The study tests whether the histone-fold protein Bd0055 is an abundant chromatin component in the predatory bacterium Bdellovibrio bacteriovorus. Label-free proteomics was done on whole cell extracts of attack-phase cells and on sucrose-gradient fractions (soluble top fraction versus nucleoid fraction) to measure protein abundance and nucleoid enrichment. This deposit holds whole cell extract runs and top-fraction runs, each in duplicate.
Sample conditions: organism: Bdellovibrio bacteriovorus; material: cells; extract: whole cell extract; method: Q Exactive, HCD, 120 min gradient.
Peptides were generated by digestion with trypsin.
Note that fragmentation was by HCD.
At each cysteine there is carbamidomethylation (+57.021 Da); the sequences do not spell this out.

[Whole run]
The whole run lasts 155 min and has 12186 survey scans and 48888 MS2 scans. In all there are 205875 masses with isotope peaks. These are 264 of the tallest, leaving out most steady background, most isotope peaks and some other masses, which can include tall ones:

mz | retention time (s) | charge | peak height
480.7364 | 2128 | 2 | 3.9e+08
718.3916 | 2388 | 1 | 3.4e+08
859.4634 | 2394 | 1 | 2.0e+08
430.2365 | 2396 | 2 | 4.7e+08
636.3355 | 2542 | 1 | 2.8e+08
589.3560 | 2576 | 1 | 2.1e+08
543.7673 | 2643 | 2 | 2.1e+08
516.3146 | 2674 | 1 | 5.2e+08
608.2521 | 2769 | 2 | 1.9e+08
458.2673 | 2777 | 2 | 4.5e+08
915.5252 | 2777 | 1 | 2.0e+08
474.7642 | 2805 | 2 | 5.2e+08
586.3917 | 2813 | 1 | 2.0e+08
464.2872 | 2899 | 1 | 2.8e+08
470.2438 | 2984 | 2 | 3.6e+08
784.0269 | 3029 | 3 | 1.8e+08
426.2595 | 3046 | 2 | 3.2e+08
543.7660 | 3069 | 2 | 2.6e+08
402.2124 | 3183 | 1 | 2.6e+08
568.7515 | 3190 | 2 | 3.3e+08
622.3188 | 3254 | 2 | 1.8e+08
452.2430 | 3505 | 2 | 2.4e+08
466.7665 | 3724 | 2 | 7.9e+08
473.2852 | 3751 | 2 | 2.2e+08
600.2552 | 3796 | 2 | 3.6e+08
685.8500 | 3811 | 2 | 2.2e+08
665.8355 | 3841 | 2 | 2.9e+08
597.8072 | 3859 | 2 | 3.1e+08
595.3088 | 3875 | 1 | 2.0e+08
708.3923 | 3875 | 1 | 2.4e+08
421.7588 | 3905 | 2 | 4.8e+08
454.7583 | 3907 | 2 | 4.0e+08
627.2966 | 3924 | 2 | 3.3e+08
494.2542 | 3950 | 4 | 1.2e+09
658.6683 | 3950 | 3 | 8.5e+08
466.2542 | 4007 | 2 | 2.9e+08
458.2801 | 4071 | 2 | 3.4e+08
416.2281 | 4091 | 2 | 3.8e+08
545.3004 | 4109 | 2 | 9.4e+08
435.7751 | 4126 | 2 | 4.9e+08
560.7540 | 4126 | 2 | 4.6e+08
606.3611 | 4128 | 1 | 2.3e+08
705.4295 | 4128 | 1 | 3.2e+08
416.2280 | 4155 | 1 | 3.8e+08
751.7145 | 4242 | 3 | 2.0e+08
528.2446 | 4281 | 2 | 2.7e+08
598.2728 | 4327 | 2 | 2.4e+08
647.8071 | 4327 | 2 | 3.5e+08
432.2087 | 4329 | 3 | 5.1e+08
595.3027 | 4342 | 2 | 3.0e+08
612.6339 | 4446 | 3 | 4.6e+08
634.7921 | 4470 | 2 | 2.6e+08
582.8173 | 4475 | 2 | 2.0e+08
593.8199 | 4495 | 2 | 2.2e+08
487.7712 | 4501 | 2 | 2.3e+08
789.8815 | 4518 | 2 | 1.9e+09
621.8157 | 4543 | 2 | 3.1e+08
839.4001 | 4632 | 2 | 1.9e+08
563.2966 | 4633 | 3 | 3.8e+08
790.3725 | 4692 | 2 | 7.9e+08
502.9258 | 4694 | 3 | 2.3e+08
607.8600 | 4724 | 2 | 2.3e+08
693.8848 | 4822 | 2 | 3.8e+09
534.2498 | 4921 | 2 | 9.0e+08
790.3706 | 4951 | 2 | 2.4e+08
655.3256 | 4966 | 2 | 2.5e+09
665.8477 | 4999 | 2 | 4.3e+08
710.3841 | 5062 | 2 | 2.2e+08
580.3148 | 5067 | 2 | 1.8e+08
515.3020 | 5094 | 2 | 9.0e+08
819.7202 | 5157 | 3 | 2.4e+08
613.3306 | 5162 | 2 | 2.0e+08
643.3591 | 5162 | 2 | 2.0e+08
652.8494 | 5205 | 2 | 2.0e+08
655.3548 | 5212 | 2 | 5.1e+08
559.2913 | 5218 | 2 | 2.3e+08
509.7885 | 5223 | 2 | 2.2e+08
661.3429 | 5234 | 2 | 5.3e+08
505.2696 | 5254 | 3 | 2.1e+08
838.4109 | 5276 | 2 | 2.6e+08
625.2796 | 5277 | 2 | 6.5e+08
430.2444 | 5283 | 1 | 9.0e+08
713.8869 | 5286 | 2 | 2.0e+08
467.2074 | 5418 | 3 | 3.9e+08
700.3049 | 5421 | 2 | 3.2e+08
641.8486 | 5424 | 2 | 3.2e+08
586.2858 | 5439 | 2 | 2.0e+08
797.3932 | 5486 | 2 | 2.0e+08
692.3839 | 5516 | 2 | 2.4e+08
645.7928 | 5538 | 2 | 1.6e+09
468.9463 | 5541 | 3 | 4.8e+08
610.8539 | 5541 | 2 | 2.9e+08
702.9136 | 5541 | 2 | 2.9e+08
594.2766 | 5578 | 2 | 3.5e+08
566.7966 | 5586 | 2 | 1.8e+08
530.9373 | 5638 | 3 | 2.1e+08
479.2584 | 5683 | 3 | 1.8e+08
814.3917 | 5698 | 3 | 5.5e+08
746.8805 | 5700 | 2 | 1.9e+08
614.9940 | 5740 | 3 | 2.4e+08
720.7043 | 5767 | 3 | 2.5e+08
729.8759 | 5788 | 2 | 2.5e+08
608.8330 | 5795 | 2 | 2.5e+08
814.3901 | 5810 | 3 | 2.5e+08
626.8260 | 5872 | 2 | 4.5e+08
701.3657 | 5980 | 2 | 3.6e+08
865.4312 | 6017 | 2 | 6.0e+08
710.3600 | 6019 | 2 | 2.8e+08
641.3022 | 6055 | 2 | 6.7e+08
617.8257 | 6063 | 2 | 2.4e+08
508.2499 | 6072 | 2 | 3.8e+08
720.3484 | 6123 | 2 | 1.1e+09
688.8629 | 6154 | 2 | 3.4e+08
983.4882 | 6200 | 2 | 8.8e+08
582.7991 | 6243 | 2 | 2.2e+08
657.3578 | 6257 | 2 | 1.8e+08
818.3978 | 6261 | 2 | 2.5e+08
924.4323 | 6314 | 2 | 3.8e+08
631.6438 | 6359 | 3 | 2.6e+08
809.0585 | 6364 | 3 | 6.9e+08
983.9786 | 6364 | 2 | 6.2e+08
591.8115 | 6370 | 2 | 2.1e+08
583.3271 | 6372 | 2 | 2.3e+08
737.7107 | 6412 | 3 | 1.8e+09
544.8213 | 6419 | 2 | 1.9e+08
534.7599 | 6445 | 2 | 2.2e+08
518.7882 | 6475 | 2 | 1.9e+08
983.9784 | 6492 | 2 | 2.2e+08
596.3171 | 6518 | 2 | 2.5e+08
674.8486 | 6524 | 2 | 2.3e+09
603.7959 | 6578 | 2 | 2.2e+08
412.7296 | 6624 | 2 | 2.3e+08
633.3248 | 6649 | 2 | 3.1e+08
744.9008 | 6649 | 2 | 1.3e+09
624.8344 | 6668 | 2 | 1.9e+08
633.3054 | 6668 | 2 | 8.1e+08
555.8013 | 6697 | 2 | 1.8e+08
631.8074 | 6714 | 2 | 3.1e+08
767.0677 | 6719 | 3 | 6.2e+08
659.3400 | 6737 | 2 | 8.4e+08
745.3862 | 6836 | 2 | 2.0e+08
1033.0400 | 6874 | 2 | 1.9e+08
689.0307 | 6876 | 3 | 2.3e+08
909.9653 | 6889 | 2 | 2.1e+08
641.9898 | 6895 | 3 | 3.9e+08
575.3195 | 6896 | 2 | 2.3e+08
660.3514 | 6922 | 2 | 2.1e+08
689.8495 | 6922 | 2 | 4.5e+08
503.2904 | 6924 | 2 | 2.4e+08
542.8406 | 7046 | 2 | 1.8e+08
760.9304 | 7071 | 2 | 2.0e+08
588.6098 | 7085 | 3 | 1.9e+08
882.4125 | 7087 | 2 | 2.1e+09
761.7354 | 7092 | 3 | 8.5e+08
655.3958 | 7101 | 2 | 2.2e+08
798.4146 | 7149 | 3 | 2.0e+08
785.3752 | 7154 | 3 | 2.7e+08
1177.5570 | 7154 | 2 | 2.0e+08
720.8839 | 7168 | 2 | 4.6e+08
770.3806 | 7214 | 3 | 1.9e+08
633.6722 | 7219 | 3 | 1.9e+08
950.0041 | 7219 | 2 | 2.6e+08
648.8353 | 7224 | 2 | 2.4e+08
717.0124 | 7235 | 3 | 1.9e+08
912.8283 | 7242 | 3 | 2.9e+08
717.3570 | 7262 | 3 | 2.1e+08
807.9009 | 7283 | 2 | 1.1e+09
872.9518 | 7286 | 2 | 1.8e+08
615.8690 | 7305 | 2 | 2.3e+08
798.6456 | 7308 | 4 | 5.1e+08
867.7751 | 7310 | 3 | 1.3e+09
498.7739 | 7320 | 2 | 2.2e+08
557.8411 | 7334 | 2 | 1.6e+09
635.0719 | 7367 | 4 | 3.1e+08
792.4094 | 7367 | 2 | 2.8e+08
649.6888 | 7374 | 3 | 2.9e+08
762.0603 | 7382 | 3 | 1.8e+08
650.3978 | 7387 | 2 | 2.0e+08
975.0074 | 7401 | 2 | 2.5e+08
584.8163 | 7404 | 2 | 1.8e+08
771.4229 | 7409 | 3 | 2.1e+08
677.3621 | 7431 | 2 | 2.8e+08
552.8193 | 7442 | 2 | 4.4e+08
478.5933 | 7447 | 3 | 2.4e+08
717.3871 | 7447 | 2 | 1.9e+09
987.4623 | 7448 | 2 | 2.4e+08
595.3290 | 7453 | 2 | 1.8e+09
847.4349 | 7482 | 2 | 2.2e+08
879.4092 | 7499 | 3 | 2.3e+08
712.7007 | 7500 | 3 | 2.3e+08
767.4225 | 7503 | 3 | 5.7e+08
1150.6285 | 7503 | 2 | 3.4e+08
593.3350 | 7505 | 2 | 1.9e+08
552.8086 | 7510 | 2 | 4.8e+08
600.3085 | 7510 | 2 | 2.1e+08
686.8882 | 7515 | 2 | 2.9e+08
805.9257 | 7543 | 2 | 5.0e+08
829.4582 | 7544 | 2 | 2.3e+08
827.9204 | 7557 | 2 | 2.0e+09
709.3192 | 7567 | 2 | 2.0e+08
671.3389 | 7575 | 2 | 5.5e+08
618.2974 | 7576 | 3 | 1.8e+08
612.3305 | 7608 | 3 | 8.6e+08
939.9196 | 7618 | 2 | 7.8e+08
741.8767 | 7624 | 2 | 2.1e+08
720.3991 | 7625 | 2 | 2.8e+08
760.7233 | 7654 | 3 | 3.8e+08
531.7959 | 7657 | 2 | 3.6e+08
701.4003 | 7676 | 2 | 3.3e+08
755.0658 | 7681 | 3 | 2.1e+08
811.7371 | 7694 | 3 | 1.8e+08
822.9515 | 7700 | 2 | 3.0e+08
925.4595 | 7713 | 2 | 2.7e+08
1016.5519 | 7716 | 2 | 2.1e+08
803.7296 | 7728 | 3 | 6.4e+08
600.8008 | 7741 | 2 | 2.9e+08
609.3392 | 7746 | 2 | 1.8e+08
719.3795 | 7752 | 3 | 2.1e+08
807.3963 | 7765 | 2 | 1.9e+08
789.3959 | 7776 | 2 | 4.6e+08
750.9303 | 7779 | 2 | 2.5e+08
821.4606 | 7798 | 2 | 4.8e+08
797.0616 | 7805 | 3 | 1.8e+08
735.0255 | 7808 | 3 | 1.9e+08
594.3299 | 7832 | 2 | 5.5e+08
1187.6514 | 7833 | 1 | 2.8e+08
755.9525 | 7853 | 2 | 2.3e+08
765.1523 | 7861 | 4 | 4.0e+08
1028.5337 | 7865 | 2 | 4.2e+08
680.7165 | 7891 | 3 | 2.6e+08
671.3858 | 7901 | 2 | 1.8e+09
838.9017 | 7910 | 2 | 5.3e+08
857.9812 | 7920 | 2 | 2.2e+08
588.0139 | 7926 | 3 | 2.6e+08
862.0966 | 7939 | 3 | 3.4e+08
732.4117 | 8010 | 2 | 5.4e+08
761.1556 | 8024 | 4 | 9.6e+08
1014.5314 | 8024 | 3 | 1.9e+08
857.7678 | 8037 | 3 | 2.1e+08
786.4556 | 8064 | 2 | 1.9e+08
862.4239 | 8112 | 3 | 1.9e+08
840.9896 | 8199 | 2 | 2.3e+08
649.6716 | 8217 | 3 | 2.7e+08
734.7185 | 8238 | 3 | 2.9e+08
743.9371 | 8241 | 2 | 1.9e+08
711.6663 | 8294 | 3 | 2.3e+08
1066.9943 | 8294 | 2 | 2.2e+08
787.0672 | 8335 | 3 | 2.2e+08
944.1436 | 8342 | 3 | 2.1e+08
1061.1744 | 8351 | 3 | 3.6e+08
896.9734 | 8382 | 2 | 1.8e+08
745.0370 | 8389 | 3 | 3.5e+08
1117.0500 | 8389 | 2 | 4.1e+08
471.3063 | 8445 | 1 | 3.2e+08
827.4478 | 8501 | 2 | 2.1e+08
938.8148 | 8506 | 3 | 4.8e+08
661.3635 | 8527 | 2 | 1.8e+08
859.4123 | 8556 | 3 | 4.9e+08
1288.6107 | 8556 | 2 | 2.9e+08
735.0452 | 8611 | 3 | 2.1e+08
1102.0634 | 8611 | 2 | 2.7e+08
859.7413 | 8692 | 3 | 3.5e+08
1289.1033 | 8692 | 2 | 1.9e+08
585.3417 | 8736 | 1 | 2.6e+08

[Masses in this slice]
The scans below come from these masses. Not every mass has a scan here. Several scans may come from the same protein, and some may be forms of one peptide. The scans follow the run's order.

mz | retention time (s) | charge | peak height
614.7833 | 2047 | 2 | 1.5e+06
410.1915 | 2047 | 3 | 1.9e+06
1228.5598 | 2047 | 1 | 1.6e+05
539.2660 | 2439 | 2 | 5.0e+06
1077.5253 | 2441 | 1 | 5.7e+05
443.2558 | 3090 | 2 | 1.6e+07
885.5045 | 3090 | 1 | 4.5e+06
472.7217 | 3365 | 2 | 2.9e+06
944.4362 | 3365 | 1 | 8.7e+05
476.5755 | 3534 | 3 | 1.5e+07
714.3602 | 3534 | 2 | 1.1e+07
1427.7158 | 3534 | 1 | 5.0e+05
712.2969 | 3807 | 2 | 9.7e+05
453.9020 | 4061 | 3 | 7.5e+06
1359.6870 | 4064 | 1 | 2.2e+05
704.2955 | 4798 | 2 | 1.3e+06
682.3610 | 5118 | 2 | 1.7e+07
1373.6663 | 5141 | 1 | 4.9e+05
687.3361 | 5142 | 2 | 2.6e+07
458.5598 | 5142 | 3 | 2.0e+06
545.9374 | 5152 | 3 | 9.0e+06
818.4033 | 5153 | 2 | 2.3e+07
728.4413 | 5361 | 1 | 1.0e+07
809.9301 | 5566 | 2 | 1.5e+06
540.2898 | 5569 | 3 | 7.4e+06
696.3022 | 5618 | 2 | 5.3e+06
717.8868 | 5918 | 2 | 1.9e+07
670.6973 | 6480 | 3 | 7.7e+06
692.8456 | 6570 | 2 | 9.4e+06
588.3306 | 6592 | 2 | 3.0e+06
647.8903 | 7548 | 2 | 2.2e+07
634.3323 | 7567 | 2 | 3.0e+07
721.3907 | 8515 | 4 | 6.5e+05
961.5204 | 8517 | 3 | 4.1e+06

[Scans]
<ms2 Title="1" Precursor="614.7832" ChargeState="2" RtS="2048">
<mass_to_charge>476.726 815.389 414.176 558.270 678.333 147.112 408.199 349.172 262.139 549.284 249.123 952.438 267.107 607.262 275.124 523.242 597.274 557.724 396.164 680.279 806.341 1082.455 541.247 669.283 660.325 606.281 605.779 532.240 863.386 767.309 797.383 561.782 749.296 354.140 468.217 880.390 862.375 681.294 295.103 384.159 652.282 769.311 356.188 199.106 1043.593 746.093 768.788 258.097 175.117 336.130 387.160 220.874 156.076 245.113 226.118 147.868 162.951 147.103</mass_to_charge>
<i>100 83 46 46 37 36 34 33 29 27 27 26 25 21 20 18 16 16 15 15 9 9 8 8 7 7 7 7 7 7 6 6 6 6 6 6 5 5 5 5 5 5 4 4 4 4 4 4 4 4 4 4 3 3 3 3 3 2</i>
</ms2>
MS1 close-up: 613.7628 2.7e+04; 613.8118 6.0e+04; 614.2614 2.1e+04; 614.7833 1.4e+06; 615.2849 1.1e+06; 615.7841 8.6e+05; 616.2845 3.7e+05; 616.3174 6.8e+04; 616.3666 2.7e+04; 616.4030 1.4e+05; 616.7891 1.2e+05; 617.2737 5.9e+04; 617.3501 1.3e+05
Top candidate: FEHHESLSDK - 0.99
Source protein: SohB protein, peptidase U7 family (sohB, Q6ML34)
Annotated peaks: 476.726: y8^2, 815.389: y7, 414.176: b3, 678.333: y6, 147.112: y1, 408.199: y7^2, 349.172: y3, 262.139: y2, 549.284: y5, 249.123: a2, 952.438: y8, 267.107: int EH, 275.124: int HH, 396.164: b3-18, 680.279: b5, 1082.455: b9, 541.247: y9^2, 660.325: y6-18, 606.281: p-17^2, 605.779: p-18^2, 532.240: y9-18^2, 767.309: b6, 797.383: y7-18, 749.296: b6-18, 354.140: int HES, 468.217: y8-17^2, 880.390: b7, 862.375: b7-18, 384.159: b6^2, 652.282: a5, 336.130: int HES-18, 245.113: y2-17

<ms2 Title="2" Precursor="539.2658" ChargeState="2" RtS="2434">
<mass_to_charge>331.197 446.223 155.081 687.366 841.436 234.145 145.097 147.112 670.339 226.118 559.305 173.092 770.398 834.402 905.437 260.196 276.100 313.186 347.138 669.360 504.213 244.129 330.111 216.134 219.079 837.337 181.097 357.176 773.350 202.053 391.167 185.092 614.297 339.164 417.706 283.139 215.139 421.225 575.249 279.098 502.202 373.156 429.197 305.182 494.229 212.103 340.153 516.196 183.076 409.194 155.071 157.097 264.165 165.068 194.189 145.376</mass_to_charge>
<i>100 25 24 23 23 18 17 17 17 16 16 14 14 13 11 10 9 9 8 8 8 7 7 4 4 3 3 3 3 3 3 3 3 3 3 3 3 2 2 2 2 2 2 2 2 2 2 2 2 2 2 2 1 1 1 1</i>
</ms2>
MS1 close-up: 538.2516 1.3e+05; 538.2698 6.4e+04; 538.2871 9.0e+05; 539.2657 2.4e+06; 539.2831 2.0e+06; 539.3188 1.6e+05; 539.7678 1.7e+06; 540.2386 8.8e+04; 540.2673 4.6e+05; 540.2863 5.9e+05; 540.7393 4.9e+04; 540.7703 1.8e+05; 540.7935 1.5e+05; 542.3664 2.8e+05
Top candidate: ATAM[Oxidation]QIDPSK - 0.99
Source protein: Probable lipoprotein (lemA, Q6MNN7)
Annotated peaks: 331.197: y3, 446.223: y4, 155.081: b2-18, 687.366: y6, 841.436: y8-64, 234.145: y2, 145.097: a2, 147.112: y1, 670.339: y6-17, 226.118: b3-18, 559.305: y5, 173.092: b2, 770.398: y7-64, 834.402: y7, 905.437: y8, 276.100: int M[Oxidation]Q, 313.186: y3-18, 347.138: int AM[Oxidation]Q, 669.360: y6-18, 504.213: int M[Oxidation]QID, 244.129: b3, 216.134: a3, 219.079: int AM[Oxidation], 357.176: int QID, 391.167: b4, 185.092: int PS, 614.297: b6-18, 417.706: y7^2, 373.156: b4-18, 429.197: y4-17, 409.194: y7-17^2, 157.097: int PS-28

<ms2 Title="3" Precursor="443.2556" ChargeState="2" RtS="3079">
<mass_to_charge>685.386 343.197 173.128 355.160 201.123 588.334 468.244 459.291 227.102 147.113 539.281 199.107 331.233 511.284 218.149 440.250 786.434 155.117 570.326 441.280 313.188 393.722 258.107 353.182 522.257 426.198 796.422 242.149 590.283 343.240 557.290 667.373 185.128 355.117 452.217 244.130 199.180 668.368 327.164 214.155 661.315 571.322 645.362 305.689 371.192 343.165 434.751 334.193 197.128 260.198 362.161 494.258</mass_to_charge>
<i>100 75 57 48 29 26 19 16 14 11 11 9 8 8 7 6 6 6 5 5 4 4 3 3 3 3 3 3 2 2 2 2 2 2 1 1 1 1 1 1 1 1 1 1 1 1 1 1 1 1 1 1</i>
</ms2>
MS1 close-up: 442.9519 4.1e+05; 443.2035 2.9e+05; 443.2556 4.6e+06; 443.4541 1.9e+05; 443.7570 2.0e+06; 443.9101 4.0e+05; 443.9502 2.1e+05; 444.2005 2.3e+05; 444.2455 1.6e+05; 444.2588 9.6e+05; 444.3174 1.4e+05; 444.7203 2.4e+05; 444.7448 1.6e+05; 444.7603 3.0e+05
Top candidate: VTPEQLAK - 0.99
Source protein: Probable lipoprotein (lemA, Q6MNN7)
Annotated peaks: 685.386: y6, 343.197: y6^2, 173.128: a2, 355.160: int PEQ, 201.123: b2, 588.334: y5, 468.244: int PEQL, 459.291: y4, 227.102: int PE, 147.113: y1, 539.281: int PEQLA, 199.107: int TP, 331.233: y3, 218.149: y2, 786.434: y7, 570.326: y5-18, 441.280: y4-18, 313.188: int QLA, 393.722: y7^2, 258.107: int EQ, 353.182: int EQL-18, 242.149: int QL, 667.373: y6-18, 185.128: int LA, 214.155: int QL-28, 371.192: int EQL, 334.193: y6-18^2

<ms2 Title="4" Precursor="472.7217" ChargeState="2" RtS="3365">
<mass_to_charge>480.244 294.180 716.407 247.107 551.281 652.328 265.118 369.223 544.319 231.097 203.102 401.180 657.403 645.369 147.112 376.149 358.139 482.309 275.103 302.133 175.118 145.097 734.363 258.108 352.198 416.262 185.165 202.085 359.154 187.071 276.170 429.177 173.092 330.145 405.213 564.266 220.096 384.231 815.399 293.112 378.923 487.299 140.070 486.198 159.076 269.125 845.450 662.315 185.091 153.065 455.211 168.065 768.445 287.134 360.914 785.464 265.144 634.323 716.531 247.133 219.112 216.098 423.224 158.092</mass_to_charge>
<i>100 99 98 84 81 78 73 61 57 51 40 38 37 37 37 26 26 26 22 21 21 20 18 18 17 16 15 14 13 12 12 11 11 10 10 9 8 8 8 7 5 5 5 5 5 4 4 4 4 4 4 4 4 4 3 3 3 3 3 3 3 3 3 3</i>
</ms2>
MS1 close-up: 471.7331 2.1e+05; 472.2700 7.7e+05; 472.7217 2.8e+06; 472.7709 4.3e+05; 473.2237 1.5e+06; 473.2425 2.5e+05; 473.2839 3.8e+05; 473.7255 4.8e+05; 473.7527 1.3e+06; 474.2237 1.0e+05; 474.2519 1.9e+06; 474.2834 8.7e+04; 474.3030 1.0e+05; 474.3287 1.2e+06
Top candidate: EYTAGEFK - 0.99
Source protein: SohB protein, peptidase U7 family (sohB, Q6ML34)
Annotated peaks: 480.244: y4, 294.180: y2, 551.281: y5, 652.328: y6, 265.118: a2, 147.112: y1, 376.149: b3-18, 275.103: b2-18, 258.108: int AGE, 359.154: int TAGE, 276.170: y2-18, 405.213: y3-18, 815.399: y7, 293.112: b2, 634.323: y6-18, 423.224: y3

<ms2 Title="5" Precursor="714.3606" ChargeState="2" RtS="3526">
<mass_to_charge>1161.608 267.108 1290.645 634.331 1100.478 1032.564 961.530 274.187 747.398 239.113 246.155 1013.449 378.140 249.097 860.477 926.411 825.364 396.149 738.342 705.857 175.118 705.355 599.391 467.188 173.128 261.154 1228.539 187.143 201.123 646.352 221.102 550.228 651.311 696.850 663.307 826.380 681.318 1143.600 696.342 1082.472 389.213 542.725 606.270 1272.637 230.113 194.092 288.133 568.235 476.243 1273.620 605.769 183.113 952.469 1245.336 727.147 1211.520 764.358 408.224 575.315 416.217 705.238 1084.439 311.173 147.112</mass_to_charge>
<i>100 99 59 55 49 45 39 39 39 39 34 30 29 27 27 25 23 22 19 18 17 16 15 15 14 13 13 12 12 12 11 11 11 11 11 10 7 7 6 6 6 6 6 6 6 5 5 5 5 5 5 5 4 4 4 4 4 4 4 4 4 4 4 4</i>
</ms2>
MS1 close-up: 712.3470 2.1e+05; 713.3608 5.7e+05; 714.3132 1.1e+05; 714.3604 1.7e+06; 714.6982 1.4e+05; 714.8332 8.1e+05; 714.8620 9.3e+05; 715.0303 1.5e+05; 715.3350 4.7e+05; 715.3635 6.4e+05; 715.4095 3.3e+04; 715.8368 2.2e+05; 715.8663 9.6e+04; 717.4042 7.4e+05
Top candidate: HEEATLTAVTEAR - 0.99
Source protein: Probable lipoprotein (lemA, Q6MNN7)
Annotated peaks: 1161.608: y11, 267.108: b2, 1290.645: y12, 1032.564: y10, 961.530: y9, 747.398: y7, 239.113: a2, 246.155: y2, 378.140: b3-18, 249.097: b2-18, 860.477: y8, 396.149: b3, 705.857: p-18^2+i, 175.118: y1, 705.355: p-18^2, 467.188: b4, 646.352: y6, 550.228: b5-18, 663.307: b6-18, 681.318: b6, 1143.600: y11-18, 1272.637: y12-18, 568.235: b5, 476.243: y4, 1273.620: y12-17, 952.469: b9, 764.358: b7-18, 575.315: y5
Further peaks fit a co-eluting peptide: VTQSSTSSFDDVR (2+, m/z 714.84): 201.123: b2, 274.187: y2, 389.213: y3, 651.311: y5, 738.342: y6, 1013.449: y9, 1100.478: y10, 1228.539: y11

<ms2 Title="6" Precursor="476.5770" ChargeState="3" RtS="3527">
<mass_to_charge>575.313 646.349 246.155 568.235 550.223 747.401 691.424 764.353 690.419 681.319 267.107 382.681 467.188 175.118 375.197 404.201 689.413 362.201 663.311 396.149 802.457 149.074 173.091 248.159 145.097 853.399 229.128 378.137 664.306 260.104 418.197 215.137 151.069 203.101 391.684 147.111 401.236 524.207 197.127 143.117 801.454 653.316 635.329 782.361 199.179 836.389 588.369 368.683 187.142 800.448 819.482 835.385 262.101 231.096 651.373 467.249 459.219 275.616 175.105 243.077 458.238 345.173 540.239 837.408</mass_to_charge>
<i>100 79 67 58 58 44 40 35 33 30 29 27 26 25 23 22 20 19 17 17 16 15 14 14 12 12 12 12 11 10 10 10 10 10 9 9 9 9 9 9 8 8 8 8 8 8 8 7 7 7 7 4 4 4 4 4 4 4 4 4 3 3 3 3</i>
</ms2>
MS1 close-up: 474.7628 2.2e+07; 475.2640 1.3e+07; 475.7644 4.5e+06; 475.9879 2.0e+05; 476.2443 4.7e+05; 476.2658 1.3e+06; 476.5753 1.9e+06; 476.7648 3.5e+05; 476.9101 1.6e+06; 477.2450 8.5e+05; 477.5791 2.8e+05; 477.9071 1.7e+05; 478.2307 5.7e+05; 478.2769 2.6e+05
The same neutral mass as scan 5, in a different charge state and at about the same time. Shared peaks include that scan's b4, b5, b6, y1, y2, y5, y6 and y7.
Top candidate: HEEATLTAVTEAR - 0.99
Source protein: Probable lipoprotein (lemA, Q6MNN7)
Annotated peaks: 575.313: y5, 646.349: y6, 246.155: y2, 568.235: b5, 550.223: b5-18, 747.401: y7, 764.353: b7-18, 681.319: b6, 267.107: b2, 382.681: b7-18^2, 467.188: b4, 175.118: y1, 375.197: y3, 663.311: b6-18, 396.149: b3, 173.091: int AT, 145.097: int AT-28, 853.399: b8, 229.128: y2-17, 378.137: b3-18, 418.197: b8-18^2, 215.137: int TL, 203.101: int TE-28, 391.684: b7^2, 197.127: int TL-18, 782.361: b7, 187.142: int TL-28, 835.385: b8-18, 231.096: int TE, 459.219: y4-17, 275.616: b5-18^2, 458.238: y4-18, 540.239: a5

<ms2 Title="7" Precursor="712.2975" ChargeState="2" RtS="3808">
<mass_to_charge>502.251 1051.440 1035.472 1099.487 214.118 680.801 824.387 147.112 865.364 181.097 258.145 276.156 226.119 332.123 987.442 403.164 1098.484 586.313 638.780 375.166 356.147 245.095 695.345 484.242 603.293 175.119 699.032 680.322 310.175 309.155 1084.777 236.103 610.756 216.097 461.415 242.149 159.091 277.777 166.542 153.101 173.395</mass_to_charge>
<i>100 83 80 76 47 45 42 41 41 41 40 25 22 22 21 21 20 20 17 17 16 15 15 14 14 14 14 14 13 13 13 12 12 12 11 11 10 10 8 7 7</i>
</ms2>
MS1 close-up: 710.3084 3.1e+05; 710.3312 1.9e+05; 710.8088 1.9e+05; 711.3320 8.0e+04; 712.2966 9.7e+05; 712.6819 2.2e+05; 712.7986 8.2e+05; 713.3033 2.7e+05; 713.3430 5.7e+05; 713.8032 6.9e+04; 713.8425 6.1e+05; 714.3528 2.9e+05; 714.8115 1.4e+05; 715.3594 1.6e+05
Top candidate: M[Oxidation]PQWDM[Oxidation]TPEEK - 0.99
Source protein: Probable lipoprotein (lemA, Q6MNN7)
Annotated peaks: 502.251: y4, 1051.440: y8, 147.112: y1, 865.364: y7, 181.097: b2-64, 258.145: y2-18, 276.156: y2, 987.442: y8-64, 638.780: y10^2, 356.147: int PEE, 245.095: b2, 484.242: y4-18, 603.293: y5, 309.155: b3-64, 159.091: immonium W

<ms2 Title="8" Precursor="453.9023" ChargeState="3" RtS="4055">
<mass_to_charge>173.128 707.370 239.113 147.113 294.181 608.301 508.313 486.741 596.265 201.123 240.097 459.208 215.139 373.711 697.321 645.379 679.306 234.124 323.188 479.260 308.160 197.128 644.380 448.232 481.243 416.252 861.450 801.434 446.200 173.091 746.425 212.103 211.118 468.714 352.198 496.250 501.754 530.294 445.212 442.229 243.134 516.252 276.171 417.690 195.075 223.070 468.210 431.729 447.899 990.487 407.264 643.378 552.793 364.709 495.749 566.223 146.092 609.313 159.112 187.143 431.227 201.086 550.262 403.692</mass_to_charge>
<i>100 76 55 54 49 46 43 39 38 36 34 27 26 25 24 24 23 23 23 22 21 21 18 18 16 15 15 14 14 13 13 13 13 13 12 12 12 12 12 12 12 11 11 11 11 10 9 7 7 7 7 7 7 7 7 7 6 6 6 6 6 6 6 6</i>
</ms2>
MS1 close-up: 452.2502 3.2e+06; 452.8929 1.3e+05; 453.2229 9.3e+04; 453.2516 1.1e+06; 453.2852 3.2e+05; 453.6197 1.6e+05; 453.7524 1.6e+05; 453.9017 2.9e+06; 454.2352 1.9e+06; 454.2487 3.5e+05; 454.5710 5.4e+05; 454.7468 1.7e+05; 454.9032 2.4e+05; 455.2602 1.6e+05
Top candidate: QQLEDTHTLFK - 0.99
Source protein: SohB protein, peptidase U7 family (sohB, Q6ML34)
Annotated peaks: 239.113: b2-18, 147.113: y1, 294.181: y2, 508.313: y4, 486.741: y8-18^2, 596.265: b5-18, 240.097: b2-17, 459.208: int LEDT, 215.139: int TL, 373.711: y6^2, 697.321: b6-18, 645.379: y5, 323.188: y5^2, 197.128: int TL-18, 448.232: p-17^3, 481.243: b4-18, 861.450: y7, 746.425: y6, 468.714: b8-17^2, 352.198: b3-18, 243.134: int LE, 276.171: y2-18, 417.690: b7-18^2, 468.210: b8-18^2, 447.899: p-18^3, 990.487: y8, 407.264: y3, 364.709: y6-18^2, 495.749: y8^2, 187.143: int TL-28, 431.227: y7^2

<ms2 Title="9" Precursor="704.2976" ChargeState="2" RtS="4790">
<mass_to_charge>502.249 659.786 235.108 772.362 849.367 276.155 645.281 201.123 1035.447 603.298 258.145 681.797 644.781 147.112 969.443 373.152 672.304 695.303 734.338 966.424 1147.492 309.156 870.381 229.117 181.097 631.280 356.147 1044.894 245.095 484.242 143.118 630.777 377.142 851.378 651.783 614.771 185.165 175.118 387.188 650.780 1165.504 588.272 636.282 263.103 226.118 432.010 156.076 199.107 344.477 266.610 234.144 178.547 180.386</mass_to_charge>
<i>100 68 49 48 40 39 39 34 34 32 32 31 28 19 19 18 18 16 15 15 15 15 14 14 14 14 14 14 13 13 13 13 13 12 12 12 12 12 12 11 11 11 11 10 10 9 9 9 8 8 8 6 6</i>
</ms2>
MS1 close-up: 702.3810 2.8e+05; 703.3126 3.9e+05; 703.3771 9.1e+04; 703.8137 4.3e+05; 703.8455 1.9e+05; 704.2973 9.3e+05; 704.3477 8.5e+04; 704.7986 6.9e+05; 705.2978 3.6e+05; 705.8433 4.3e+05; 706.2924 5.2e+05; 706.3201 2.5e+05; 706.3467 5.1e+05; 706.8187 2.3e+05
Relative to scan 7, this peptide measures about 16.00 Da lighter. Recurring here: that scan's b2, y1, y2, y4 and y5. Moved by the same mass, divided by the ion's charge: scan 7's y7 to 849.367, y8 to 1035.447, y10^2 to 630.777.
Top candidate: M[Oxidation]PQWDMTPEEK - 0.99
Source protein: Probable lipoprotein (lemA, Q6MNN7)
Annotated peaks: 502.249: y4, 849.367: y7, 276.155: y2, 1035.447: y8, 603.298: y5, 258.145: y2-18, 147.112: y1, 373.152: b3, 672.304: p-64^2, 734.338: y6, 309.156: b3-64, 181.097: b2-64, 631.280: y10^2+i, 356.147: int PEE, 245.095: b2, 484.242: y4-18, 630.777: y10^2, 387.188: y3-18

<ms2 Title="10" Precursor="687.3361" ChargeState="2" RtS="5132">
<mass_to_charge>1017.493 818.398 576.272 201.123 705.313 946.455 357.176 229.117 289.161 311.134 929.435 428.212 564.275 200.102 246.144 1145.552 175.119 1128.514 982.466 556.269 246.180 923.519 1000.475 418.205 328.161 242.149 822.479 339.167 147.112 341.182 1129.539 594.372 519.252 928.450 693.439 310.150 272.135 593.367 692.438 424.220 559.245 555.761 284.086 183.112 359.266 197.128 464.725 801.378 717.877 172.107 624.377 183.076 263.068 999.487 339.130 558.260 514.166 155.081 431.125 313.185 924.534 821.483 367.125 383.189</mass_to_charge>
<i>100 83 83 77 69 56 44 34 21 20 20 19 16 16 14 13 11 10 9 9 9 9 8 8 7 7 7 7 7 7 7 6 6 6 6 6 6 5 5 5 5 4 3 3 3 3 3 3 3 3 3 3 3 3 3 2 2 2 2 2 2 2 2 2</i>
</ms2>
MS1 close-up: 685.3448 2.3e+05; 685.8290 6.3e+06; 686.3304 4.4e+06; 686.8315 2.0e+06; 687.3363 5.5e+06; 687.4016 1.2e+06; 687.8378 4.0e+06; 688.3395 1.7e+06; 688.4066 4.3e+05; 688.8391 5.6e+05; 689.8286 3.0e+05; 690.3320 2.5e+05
Top candidate: DLQAQLEGTENR - 0.99
Source protein: Probable lipoprotein (lemA, Q6MNN7)
Annotated peaks: 1017.493: y9, 818.398: y7, 576.272: y5, 201.123: a2, 705.313: y6, 946.455: y8, 357.176: b3, 229.117: b2, 289.161: y2, 929.435: y8-17, 428.212: b4, 564.275: y10-18^2, 200.102: int QA, 1145.552: y10, 175.119: y1, 556.269: b5, 1000.475: y9-17, 418.205: y3, 328.161: int QAQ, 242.149: int LQ, 339.167: b3-18, 519.252: y4, 928.450: y8-18, 272.135: y2-17, 559.245: y5-17, 464.725: y8-18^2, 801.378: y7-17, 172.107: int QA-28, 999.487: y9-18, 558.260: y5-18, 313.185: int LQA

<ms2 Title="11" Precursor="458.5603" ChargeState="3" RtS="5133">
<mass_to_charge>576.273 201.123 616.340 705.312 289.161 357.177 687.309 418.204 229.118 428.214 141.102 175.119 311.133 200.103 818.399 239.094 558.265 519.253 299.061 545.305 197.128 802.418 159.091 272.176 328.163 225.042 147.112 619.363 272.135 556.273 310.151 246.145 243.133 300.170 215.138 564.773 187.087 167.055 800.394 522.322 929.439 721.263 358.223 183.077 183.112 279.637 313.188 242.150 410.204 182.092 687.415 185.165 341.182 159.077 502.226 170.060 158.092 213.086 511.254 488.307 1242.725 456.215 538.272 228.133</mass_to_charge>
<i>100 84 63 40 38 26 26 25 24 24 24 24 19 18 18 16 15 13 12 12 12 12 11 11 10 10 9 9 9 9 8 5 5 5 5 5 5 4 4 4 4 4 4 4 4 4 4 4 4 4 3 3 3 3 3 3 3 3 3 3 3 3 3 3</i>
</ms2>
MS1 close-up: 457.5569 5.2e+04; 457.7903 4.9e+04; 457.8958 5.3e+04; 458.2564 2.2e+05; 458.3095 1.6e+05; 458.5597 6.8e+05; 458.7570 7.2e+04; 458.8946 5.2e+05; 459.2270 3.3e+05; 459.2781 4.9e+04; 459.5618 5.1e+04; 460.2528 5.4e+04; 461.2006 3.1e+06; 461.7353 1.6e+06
The same neutral mass as scan 10, in a different charge state and at about the same time. Recurring here: scan 10's b5, y1, y2, y3, y4, y5, y6 and y7.
Top candidate: DLQAQLEGTENR - 0.99
Source protein: Probable lipoprotein (lemA, Q6MNN7)
Annotated peaks: 576.273: y5, 201.123: a2, 705.312: y6, 289.161: y2, 357.177: b3, 687.309: y6-18, 418.204: y3, 229.118: b2, 428.214: b4, 175.119: y1, 200.103: int QA, 818.399: y7, 558.265: y5-18, 519.253: y4, 328.163: int QAQ, 272.135: y2-17, 556.273: b5, 243.133: int LE, 215.138: int LE-28, 800.394: y7-18, 929.439: y8-17, 279.637: y5-18^2, 313.188: int LQA, 242.150: int LQ, 410.204: b4-18, 159.077: int GT, 502.226: y4-17, 158.092: y1-17

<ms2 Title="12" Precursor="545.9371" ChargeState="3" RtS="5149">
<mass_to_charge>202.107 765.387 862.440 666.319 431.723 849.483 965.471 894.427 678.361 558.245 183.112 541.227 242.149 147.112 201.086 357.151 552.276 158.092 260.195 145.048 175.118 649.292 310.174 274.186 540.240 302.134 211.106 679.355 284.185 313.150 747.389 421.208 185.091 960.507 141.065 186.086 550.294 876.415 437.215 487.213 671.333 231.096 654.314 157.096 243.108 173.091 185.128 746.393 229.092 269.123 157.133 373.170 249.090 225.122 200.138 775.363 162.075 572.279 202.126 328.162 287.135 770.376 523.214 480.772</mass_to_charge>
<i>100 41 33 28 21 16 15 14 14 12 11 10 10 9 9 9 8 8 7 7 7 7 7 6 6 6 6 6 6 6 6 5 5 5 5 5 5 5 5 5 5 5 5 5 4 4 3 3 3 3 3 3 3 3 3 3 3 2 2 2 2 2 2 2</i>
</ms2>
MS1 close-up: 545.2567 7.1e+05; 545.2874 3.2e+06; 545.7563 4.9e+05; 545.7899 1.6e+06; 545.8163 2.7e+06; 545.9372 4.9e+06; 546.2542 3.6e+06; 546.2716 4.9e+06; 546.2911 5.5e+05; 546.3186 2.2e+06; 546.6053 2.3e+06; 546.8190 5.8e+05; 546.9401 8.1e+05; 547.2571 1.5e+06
Top candidate: NATEAALAEVNNQYK - 0.99
Source protein: Probable lipoprotein (lemA, Q6MNN7)
Annotated peaks: 765.387: y6, 666.319: y5, 965.471: y8, 894.427: y7, 558.245: b6, 541.227: b6-17, 147.112: y1, 357.151: int NNQ, 552.276: y4, 158.092: a2, 649.292: y5-17, 310.174: y2, 540.240: b6-18, 302.134: int ATE, 211.106: y3-17^2, 421.208: y3-17, 186.086: b2, 876.415: y7-18, 487.213: b5, 671.333: b7, 269.123: b3-18, 373.170: int ATEA, 328.162: int VNN, 287.135: b3

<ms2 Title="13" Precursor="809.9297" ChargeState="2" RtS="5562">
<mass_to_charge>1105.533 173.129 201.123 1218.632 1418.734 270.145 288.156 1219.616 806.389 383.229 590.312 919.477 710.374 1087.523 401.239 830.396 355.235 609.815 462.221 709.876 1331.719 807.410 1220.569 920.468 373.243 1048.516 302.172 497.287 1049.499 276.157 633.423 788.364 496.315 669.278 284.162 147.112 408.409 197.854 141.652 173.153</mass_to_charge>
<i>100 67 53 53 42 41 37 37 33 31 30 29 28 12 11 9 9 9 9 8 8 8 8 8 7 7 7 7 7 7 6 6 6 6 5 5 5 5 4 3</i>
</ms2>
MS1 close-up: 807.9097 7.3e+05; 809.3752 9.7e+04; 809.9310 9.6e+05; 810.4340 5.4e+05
Top candidate: TVSLLGEITDKGEEK - 0.99
Source protein: SohB protein, peptidase U7 family (sohB, Q6ML34)
Annotated peaks: 1105.533: y10, 173.129: a2, 201.123: b2, 1218.632: y11, 1418.734: y13, 270.145: b3-18, 288.156: b3, 806.389: y7, 383.229: b4-18, 590.312: y5, 919.477: y8, 1087.523: y10-18, 401.239: b4, 609.815: y11^2, 462.221: y4, 709.876: y13^2, 1331.719: y12, 373.243: a4, 1048.516: y9, 276.157: y2, 788.364: y7-18, 496.315: b5-18, 147.112: y1

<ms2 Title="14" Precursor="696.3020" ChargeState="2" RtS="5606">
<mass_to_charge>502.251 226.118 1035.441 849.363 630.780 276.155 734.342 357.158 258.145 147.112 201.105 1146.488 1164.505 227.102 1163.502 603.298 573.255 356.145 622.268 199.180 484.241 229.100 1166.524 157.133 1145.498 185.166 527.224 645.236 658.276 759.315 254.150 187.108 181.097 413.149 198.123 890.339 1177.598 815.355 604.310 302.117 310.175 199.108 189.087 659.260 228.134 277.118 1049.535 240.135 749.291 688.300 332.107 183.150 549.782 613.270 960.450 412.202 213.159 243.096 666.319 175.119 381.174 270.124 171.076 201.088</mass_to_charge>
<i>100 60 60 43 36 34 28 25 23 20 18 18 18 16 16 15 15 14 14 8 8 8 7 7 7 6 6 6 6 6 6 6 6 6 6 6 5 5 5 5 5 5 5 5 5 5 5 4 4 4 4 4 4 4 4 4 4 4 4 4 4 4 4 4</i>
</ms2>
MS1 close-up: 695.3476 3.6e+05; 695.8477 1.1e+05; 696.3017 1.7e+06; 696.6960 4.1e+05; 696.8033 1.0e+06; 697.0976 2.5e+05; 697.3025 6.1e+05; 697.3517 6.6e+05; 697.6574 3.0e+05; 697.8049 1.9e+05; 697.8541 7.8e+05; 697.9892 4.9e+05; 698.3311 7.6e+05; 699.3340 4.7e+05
Compared with scan 9, this peptide measures about 15.99 Da lighter. Shared peaks include that scan's y1, y2, y4, y5, y6, y7, y8 and y10^2. Moved by the same mass: scan 9's b2 to 229.100, b3 to 357.158.
Top candidate: MPQWDMTPEEK - 0.99
Source protein: Probable lipoprotein (lemA, Q6MNN7)
Annotated peaks: 502.251: y4, 226.118: int PQ, 1035.441: y8, 849.363: y7, 630.780: y10^2, 276.155: y2, 734.342: y6, 357.158: b3, 258.145: y2-18, 147.112: y1, 201.105: a2, 1164.505: y9+i, 227.102: int PE, 1163.502: y9, 603.298: y5, 573.255: y9-18^2, 356.145: int PEE, 622.268: y10-17^2, 484.241: y4-18, 229.100: b2, 1145.498: y9-18, 527.224: int PQWD, 759.315: int PQWDMT, 181.097: int TP-18, 198.123: int PQ-28, 199.108: int TP

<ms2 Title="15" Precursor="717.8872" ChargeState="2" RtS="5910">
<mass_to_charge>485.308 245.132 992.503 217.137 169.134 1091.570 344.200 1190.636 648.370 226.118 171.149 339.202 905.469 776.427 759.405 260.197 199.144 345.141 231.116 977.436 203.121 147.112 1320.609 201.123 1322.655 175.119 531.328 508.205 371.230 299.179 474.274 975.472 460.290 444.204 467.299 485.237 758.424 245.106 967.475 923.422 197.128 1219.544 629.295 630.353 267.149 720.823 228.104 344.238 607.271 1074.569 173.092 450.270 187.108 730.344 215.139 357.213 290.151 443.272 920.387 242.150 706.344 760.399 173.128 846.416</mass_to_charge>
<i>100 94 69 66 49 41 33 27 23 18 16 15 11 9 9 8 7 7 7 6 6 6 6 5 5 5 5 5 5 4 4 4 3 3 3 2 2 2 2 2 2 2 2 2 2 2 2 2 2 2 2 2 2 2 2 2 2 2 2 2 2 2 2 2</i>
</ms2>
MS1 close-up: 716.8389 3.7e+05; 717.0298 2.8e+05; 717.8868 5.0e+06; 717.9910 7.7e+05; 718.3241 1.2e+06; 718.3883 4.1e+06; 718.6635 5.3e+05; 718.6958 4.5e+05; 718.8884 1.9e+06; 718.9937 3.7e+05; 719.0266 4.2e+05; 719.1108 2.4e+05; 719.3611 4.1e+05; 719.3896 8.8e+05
Top candidate: LMVVSEQYPQLK - 0.99
Source protein: Probable lipoprotein (lemA, Q6MNN7)
Annotated peaks: 485.308: y4, 245.132: b2, 992.503: y8, 217.137: a2, 1091.570: y9, 344.200: b3, 1190.636: y10, 648.370: y5, 226.118: int PQ, 171.149: int VV-28, 339.202: int PQL, 905.469: y7, 776.427: y6, 759.405: y6-17, 260.197: y2, 199.144: int VV, 345.141: int SEQ, 231.116: int MV, 203.121: int MV-28, 147.112: y1, 508.205: int SEQY, 371.230: y3-17, 975.472: y8-17, 467.299: y4-18, 187.108: int VS, 443.272: b4, 242.150: int QL

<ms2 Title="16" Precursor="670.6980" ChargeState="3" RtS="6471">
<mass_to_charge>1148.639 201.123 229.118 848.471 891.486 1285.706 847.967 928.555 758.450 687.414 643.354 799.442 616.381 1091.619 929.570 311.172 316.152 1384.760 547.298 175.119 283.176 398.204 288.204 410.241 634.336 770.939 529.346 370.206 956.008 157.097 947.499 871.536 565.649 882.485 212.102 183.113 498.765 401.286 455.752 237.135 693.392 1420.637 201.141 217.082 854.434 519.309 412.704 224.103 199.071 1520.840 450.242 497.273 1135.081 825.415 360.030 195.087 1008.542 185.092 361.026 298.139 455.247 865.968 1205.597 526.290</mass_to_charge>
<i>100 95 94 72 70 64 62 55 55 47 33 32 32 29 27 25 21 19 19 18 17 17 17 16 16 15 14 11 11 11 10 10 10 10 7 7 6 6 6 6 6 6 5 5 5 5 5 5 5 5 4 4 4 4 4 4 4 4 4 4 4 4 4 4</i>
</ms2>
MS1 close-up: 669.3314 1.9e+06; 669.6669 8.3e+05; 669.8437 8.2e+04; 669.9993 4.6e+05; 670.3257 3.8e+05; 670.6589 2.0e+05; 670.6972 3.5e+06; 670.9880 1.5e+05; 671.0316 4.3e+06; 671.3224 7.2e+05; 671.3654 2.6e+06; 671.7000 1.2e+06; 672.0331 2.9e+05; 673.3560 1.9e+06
Top candidate: VESPGGVVHGYGLAASQLLR - 0.99
Source protein: SohB protein, peptidase U7 family (sohB, Q6ML34)
Annotated peaks: 1148.639: y11, 201.123: a2, 229.118: b2, 848.471: y17^2+i, 891.486: y18^2, 1285.706: y12, 847.967: y17^2, 928.555: y9, 758.450: y7, 687.414: y6, 643.354: y12^2, 799.442: y16^2, 616.381: y5, 1091.619: y10, 311.172: int PGGV, 316.152: b3, 1384.760: y13, 547.298: int PGGVVH, 175.119: y1, 288.204: y2, 410.241: int PGGVV, 770.939: y15^2, 529.346: y4, 956.008: y19^2, 157.097: int GV, 947.499: y19-17^2, 871.536: y8, 565.649: y17^3, 882.485: y18-18^2, 212.102: int PGG, 401.286: y3, 237.135: int VH, 217.082: int ES, 199.071: int ES-18, 195.087: int HG, 185.092: int SP, 298.139: b3-18

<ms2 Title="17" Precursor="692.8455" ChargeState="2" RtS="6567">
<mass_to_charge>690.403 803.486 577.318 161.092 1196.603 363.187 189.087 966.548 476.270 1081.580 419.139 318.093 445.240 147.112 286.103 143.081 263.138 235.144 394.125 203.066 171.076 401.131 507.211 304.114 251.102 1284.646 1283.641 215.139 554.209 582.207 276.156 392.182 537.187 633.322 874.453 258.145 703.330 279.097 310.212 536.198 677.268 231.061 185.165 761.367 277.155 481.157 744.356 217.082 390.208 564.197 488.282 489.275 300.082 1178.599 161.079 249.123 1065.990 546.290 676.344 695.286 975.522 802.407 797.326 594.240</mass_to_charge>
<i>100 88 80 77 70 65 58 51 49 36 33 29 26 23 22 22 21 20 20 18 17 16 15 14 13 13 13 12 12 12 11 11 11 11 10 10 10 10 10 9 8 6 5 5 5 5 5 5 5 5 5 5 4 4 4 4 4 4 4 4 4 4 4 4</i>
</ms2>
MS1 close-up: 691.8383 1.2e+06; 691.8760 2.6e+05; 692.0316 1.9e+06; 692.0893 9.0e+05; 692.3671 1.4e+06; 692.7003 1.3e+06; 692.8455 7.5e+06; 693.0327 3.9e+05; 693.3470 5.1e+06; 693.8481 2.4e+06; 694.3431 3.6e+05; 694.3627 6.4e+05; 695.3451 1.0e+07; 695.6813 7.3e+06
Top candidate: TSDDYLLTLSEK - 0.99
Source protein: SohB protein, peptidase U7 family (sohB, Q6ML34)
Annotated peaks: 690.403: y6, 803.486: y7, 577.318: y5, 161.092: a2, 1196.603: y10, 363.187: y3, 189.087: b2, 966.548: y8, 476.270: y4, 1081.580: y9, 419.139: b4, 318.093: int SDD, 147.112: y1, 286.103: b3-18, 394.125: int DDY, 203.066: int SD, 171.076: b2-18, 401.131: b4-18, 507.211: int DDYL, 304.114: b3, 251.102: int DY-28, 1284.646: y11+i, 1283.641: y11, 215.139: int LT, 554.209: a5, 582.207: b5, 276.156: y2, 392.182: int DYL, 633.322: y11-18^2, 258.145: y2-18, 279.097: int DY, 231.061: int DD, 277.155: int YL, 481.157: int SDDY, 217.082: int SE, 564.197: b5-18, 300.082: int SDD-18, 1178.599: y10-18, 695.286: b6

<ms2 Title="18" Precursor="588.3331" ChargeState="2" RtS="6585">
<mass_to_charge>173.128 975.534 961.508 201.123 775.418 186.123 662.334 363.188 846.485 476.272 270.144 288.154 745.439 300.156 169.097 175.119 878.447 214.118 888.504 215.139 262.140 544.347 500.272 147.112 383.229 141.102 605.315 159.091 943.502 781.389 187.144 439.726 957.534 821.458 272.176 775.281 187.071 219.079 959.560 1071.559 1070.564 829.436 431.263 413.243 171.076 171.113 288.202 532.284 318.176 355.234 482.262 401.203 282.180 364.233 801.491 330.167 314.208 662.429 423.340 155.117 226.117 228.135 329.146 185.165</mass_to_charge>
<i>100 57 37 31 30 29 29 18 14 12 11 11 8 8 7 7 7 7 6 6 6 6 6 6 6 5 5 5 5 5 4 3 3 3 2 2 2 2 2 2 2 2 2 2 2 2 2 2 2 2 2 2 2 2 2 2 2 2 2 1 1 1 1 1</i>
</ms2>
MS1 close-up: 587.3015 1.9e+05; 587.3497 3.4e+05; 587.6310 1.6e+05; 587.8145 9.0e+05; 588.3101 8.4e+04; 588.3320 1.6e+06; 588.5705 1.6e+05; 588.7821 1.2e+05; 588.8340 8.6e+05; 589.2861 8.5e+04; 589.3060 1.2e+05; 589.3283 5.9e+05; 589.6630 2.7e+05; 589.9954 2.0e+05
Against scan 13, the neutral mass is about 443.19 Da lighter. Recurring here: scan 13's b2, b3 and y1. Moved by the same mass: scan 13's y7 to 363.188 (y3 here), y8 to 476.272 (y4 here), y9 to 605.315 (y5 here), y10 to 662.334 (y6 here), y13 to 975.534 (y9 here).
Top candidate: TVSLLGEITDK - 0.90
Source protein: SohB protein, peptidase U7 family (sohB, Q6ML34)
Annotated peaks: 173.128: a2, 975.534: y9, 201.123: b2, 775.418: y7, 662.334: y6, 363.188: y3, 476.272: y4, 270.144: b3-18, 288.154: b3, 300.156: int LGE, 888.504: y8, 215.139: int IT, 262.140: y2, 147.112: y1, 383.229: b4-18, 605.315: y5, 187.144: int IT-28, 187.071: int GE, 171.113: int LG, 401.203: int GEIT, 330.167: int ITD, 314.208: int SLL
Further peaks fit a co-eluting peptide: NVDTGTWLLR (2+, m/z 587.81): 175.119: y1, 214.118: b2, 288.202: y2, 329.146: b3, 745.439: y6, 846.485: y7, 961.508: y8

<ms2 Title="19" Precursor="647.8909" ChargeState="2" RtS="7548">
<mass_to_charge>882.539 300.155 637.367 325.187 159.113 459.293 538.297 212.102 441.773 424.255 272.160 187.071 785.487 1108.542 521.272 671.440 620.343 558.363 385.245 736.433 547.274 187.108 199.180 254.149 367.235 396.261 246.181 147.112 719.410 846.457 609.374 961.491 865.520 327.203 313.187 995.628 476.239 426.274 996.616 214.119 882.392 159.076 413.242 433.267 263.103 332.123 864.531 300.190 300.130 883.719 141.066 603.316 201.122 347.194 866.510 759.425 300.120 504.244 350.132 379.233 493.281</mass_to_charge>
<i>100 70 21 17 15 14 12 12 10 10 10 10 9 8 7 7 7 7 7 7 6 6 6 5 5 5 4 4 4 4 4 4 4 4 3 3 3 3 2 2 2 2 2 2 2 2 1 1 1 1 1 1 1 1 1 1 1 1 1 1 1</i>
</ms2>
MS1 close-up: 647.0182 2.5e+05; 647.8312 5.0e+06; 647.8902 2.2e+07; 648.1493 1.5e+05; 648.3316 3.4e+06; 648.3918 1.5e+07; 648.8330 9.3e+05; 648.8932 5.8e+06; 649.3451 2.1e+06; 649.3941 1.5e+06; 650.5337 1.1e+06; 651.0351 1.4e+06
Top candidate: ADLIPNLVNVVK - 0.99
Source protein: Probable lipoprotein (lemA, Q6MNN7)
Annotated peaks: 882.539: y8, 300.155: b3, 637.367: int PNLVNV, 325.187: int IPN, 459.293: y4, 538.297: int PNLVN, 212.102: int PN, 441.773: y8^2, 424.255: int PNLV, 272.160: a3, 187.071: b2, 785.487: y7, 671.440: y6, 558.363: y5, 385.245: a4, 246.181: y2, 147.112: y1, 719.410: b7-18, 865.520: y8-17, 327.203: int NLV, 313.187: int VNV, 995.628: y9, 426.274: int LVNV, 214.119: int VN, 159.076: a2, 413.242: b4

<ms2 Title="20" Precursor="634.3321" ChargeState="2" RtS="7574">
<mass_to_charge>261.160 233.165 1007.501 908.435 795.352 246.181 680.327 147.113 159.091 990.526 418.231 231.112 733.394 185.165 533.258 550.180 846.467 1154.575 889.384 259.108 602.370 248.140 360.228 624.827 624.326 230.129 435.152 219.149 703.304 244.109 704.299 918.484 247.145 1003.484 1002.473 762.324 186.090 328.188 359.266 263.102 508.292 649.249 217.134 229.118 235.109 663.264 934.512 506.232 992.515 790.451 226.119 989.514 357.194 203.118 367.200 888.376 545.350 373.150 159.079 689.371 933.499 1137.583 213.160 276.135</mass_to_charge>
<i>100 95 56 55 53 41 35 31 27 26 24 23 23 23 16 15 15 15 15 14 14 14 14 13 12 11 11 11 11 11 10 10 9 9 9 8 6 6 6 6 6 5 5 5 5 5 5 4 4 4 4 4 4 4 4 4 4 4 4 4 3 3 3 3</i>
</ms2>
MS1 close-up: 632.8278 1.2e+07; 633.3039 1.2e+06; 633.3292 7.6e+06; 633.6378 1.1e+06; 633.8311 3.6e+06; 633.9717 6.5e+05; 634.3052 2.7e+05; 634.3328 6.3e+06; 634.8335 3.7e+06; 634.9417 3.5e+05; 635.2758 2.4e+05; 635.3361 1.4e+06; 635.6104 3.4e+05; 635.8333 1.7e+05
Top candidate: IFVIDFDGDVK - 0.99
Source protein: SohB protein, peptidase U7 family (sohB, Q6ML34)
Annotated peaks: 261.160: b2, 233.165: a2, 1007.501: y9, 908.435: y8, 795.352: y7, 246.181: y2, 680.327: y6, 147.113: y1, 418.231: y4, 185.165: int VI-28, 533.258: y5, 1154.575: y10, 360.228: b3, 435.152: int DFDG, 219.149: int FV-28, 247.145: int FV, 328.188: int VID, 263.102: int DF, 229.118: int ID, 235.109: int DF-28, 213.160: int VI

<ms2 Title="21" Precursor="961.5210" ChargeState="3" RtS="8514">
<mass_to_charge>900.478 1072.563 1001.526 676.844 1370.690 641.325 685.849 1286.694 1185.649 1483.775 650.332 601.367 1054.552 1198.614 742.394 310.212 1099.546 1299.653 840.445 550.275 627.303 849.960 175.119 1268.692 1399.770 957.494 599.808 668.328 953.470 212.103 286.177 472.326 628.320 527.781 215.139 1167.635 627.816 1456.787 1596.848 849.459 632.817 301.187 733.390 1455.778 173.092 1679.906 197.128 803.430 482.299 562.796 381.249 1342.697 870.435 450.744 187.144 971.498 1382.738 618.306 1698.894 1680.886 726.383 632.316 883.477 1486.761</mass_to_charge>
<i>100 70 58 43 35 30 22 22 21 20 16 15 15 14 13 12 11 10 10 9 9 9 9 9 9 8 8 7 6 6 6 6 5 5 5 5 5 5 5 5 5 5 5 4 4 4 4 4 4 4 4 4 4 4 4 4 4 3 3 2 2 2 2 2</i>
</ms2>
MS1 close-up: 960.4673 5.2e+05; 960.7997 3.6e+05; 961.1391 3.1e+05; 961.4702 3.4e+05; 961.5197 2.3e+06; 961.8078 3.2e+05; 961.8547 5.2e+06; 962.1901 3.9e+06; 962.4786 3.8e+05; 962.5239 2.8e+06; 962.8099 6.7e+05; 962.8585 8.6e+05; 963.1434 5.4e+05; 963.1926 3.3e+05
Top candidate: ASAVENLREEVTAILTLATPSDEVVVR - 0.99
Source protein: SohB protein, peptidase U7 family (sohB, Q6ML34)
Annotated peaks: 900.478: y8, 1072.563: y10, 1001.526: y9, 676.844: b13-18^2, 1370.690: b13, 641.325: b12-18^2, 685.849: b13^2, 1286.694: y12, 1185.649: y11, 1483.775: b14, 650.332: b12^2, 601.367: y5, 1054.552: y10-18, 1198.614: b11, 742.394: b14^2, 1099.546: b10, 1299.653: b12, 840.445: b16-18^2, 550.275: b10^2, 627.303: int PSDEVV, 849.960: b16^2+i, 175.119: y1, 1268.692: y12-18, 1399.770: y13, 599.808: b11^2, 668.328: b7-17, 953.470: b9-17, 212.103: b3-18, 286.177: int TAI, 472.326: y4, 527.781: y10-18^2, 215.139: int LT, 1167.635: y11-18, 1456.787: a14+i, 1596.848: b15, 849.459: b16^2, 301.187: y5^2, 733.390: b14-18^2, 1455.778: a14, 173.092: int TA, 1679.906: b16-18, 197.128: int LT-18, 803.430: y7, 1342.697: a13, 450.744: y8^2, 187.144: int LT-28, 1680.886: b16-17

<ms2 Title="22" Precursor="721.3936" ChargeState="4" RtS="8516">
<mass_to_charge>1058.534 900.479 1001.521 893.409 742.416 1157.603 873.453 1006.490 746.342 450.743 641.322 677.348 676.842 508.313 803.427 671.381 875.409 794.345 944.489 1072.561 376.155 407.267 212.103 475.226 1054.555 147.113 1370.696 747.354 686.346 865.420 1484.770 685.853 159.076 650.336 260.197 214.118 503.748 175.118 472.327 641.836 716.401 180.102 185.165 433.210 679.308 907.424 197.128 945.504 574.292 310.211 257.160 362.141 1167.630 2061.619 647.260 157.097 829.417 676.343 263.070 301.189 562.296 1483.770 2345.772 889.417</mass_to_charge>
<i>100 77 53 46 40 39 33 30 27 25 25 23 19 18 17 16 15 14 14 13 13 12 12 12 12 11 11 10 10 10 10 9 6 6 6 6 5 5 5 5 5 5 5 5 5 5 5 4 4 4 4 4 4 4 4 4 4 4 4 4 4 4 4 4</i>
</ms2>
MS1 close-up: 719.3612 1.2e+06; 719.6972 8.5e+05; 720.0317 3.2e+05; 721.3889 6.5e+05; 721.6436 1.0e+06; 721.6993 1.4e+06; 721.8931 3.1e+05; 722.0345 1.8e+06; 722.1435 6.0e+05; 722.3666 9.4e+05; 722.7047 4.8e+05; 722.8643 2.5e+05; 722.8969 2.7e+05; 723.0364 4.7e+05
Same neutral mass as scan 21, in a different charge state and at about the same time. Shared peaks include scan 21's y1, y4, y5^2, y7, y8, y8^2, y9 and y10.
Top candidate: ASAVENLREEVTAILTLATPSDEVVVR - 0.90
Source protein: SohB protein, peptidase U7 family (sohB, Q6ML34)
Annotated peaks: 900.479: y8, 1001.521: y9, 450.743: y8^2, 641.322: b12-18^2, 677.348: b13-17^2, 676.842: b13-18^2, 803.427: y7, 1072.561: y10, 212.103: b3-18, 1054.555: y10-18, 1370.696: b13, 685.853: b13^2, 159.076: b2, 650.336: b12^2, 175.118: y1, 472.327: y4, 716.401: y6, 257.160: y2-17, 1167.630: y11-18, 301.189: y5^2, 1483.770: b14
Further peaks fit a co-eluting peptide: LM[Oxidation]DVVDGFIVGGAMAYTFLK (3+, m/z 721.70): 147.113: y1, 260.197: y2, 376.155: b3, 407.267: y3, 475.226: b4, 508.313: y4, 574.292: b5, 671.381: y5, 742.416: y6, 746.342: b7, 873.453: y7, 893.409: b8, 944.489: y8, 1006.490: b9, 1058.534: y10, 1157.603: y11

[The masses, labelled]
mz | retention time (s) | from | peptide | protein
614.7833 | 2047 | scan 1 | FEHHESLSDK | sohB
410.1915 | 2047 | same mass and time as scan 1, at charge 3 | FEHHESLSDK | sohB
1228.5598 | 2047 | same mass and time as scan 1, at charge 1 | FEHHESLSDK | sohB
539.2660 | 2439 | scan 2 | ATAM[Oxidation]QIDPSK | lemA
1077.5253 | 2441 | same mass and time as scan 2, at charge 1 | ATAM[Oxidation]QIDPSK | lemA
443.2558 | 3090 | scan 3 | VTPEQLAK | lemA
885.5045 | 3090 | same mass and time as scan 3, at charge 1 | VTPEQLAK | lemA
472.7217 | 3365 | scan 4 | EYTAGEFK | sohB
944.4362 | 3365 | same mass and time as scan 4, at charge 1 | EYTAGEFK | sohB
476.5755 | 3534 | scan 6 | HEEATLTAVTEAR | lemA
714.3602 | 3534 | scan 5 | HEEATLTAVTEAR | lemA
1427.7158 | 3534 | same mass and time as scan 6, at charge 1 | HEEATLTAVTEAR | lemA
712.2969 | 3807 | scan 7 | M[Oxidation]PQWDM[Oxidation]TPEEK | lemA
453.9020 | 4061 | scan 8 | QQLEDTHTLFK | sohB
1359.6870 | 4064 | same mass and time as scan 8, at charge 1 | QQLEDTHTLFK | sohB
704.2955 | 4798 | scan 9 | M[Oxidation]PQWDMTPEEK | lemA
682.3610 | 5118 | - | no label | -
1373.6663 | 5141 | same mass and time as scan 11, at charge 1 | DLQAQLEGTENR | lemA
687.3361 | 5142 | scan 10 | DLQAQLEGTENR | lemA
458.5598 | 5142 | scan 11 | DLQAQLEGTENR | lemA
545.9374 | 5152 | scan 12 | NATEAALAEVNNQYK | lemA
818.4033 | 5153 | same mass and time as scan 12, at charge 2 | NATEAALAEVNNQYK | lemA
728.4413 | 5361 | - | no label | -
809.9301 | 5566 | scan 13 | TVSLLGEITDKGEEK | sohB
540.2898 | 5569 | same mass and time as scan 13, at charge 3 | TVSLLGEITDKGEEK | sohB
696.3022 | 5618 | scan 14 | MPQWDMTPEEK | lemA
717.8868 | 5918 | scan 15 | LMVVSEQYPQLK | lemA
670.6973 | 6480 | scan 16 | VESPGGVVHGYGLAASQLLR | sohB
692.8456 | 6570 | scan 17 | TSDDYLLTLSEK | sohB
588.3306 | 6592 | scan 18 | TVSLLGEITDK | sohB
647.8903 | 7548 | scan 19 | ADLIPNLVNVVK | lemA
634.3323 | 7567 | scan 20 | IFVIDFDGDVK | sohB
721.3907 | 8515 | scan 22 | ASAVENLREEVTAILTLATPSDEVVVR | sohB
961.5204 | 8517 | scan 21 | ASAVENLREEVTAILTLATPSDEVVVR | sohB

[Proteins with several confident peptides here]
- Scans 1, 4, 8, 13, 16, 17, 18, 20, 21 and 22: 9 peptides of SohB protein, peptidase U7 family (sohB, Q6ML34). These scans cover residues 92-149, 212-219, 221-235, 238-248, 285-296 and 304-313 of its 339 residues.
- Scans 2, 3, 5, 6, 7, 9, 10, 11, 12, 14, 15 and 19: 8 peptides of Probable lipoprotein (lemA, Q6MNN7). These scans cover residues 29-43, 46-57, 62-74, 77-94, 109-120, 127-138 and 175-185 of its 196 residues.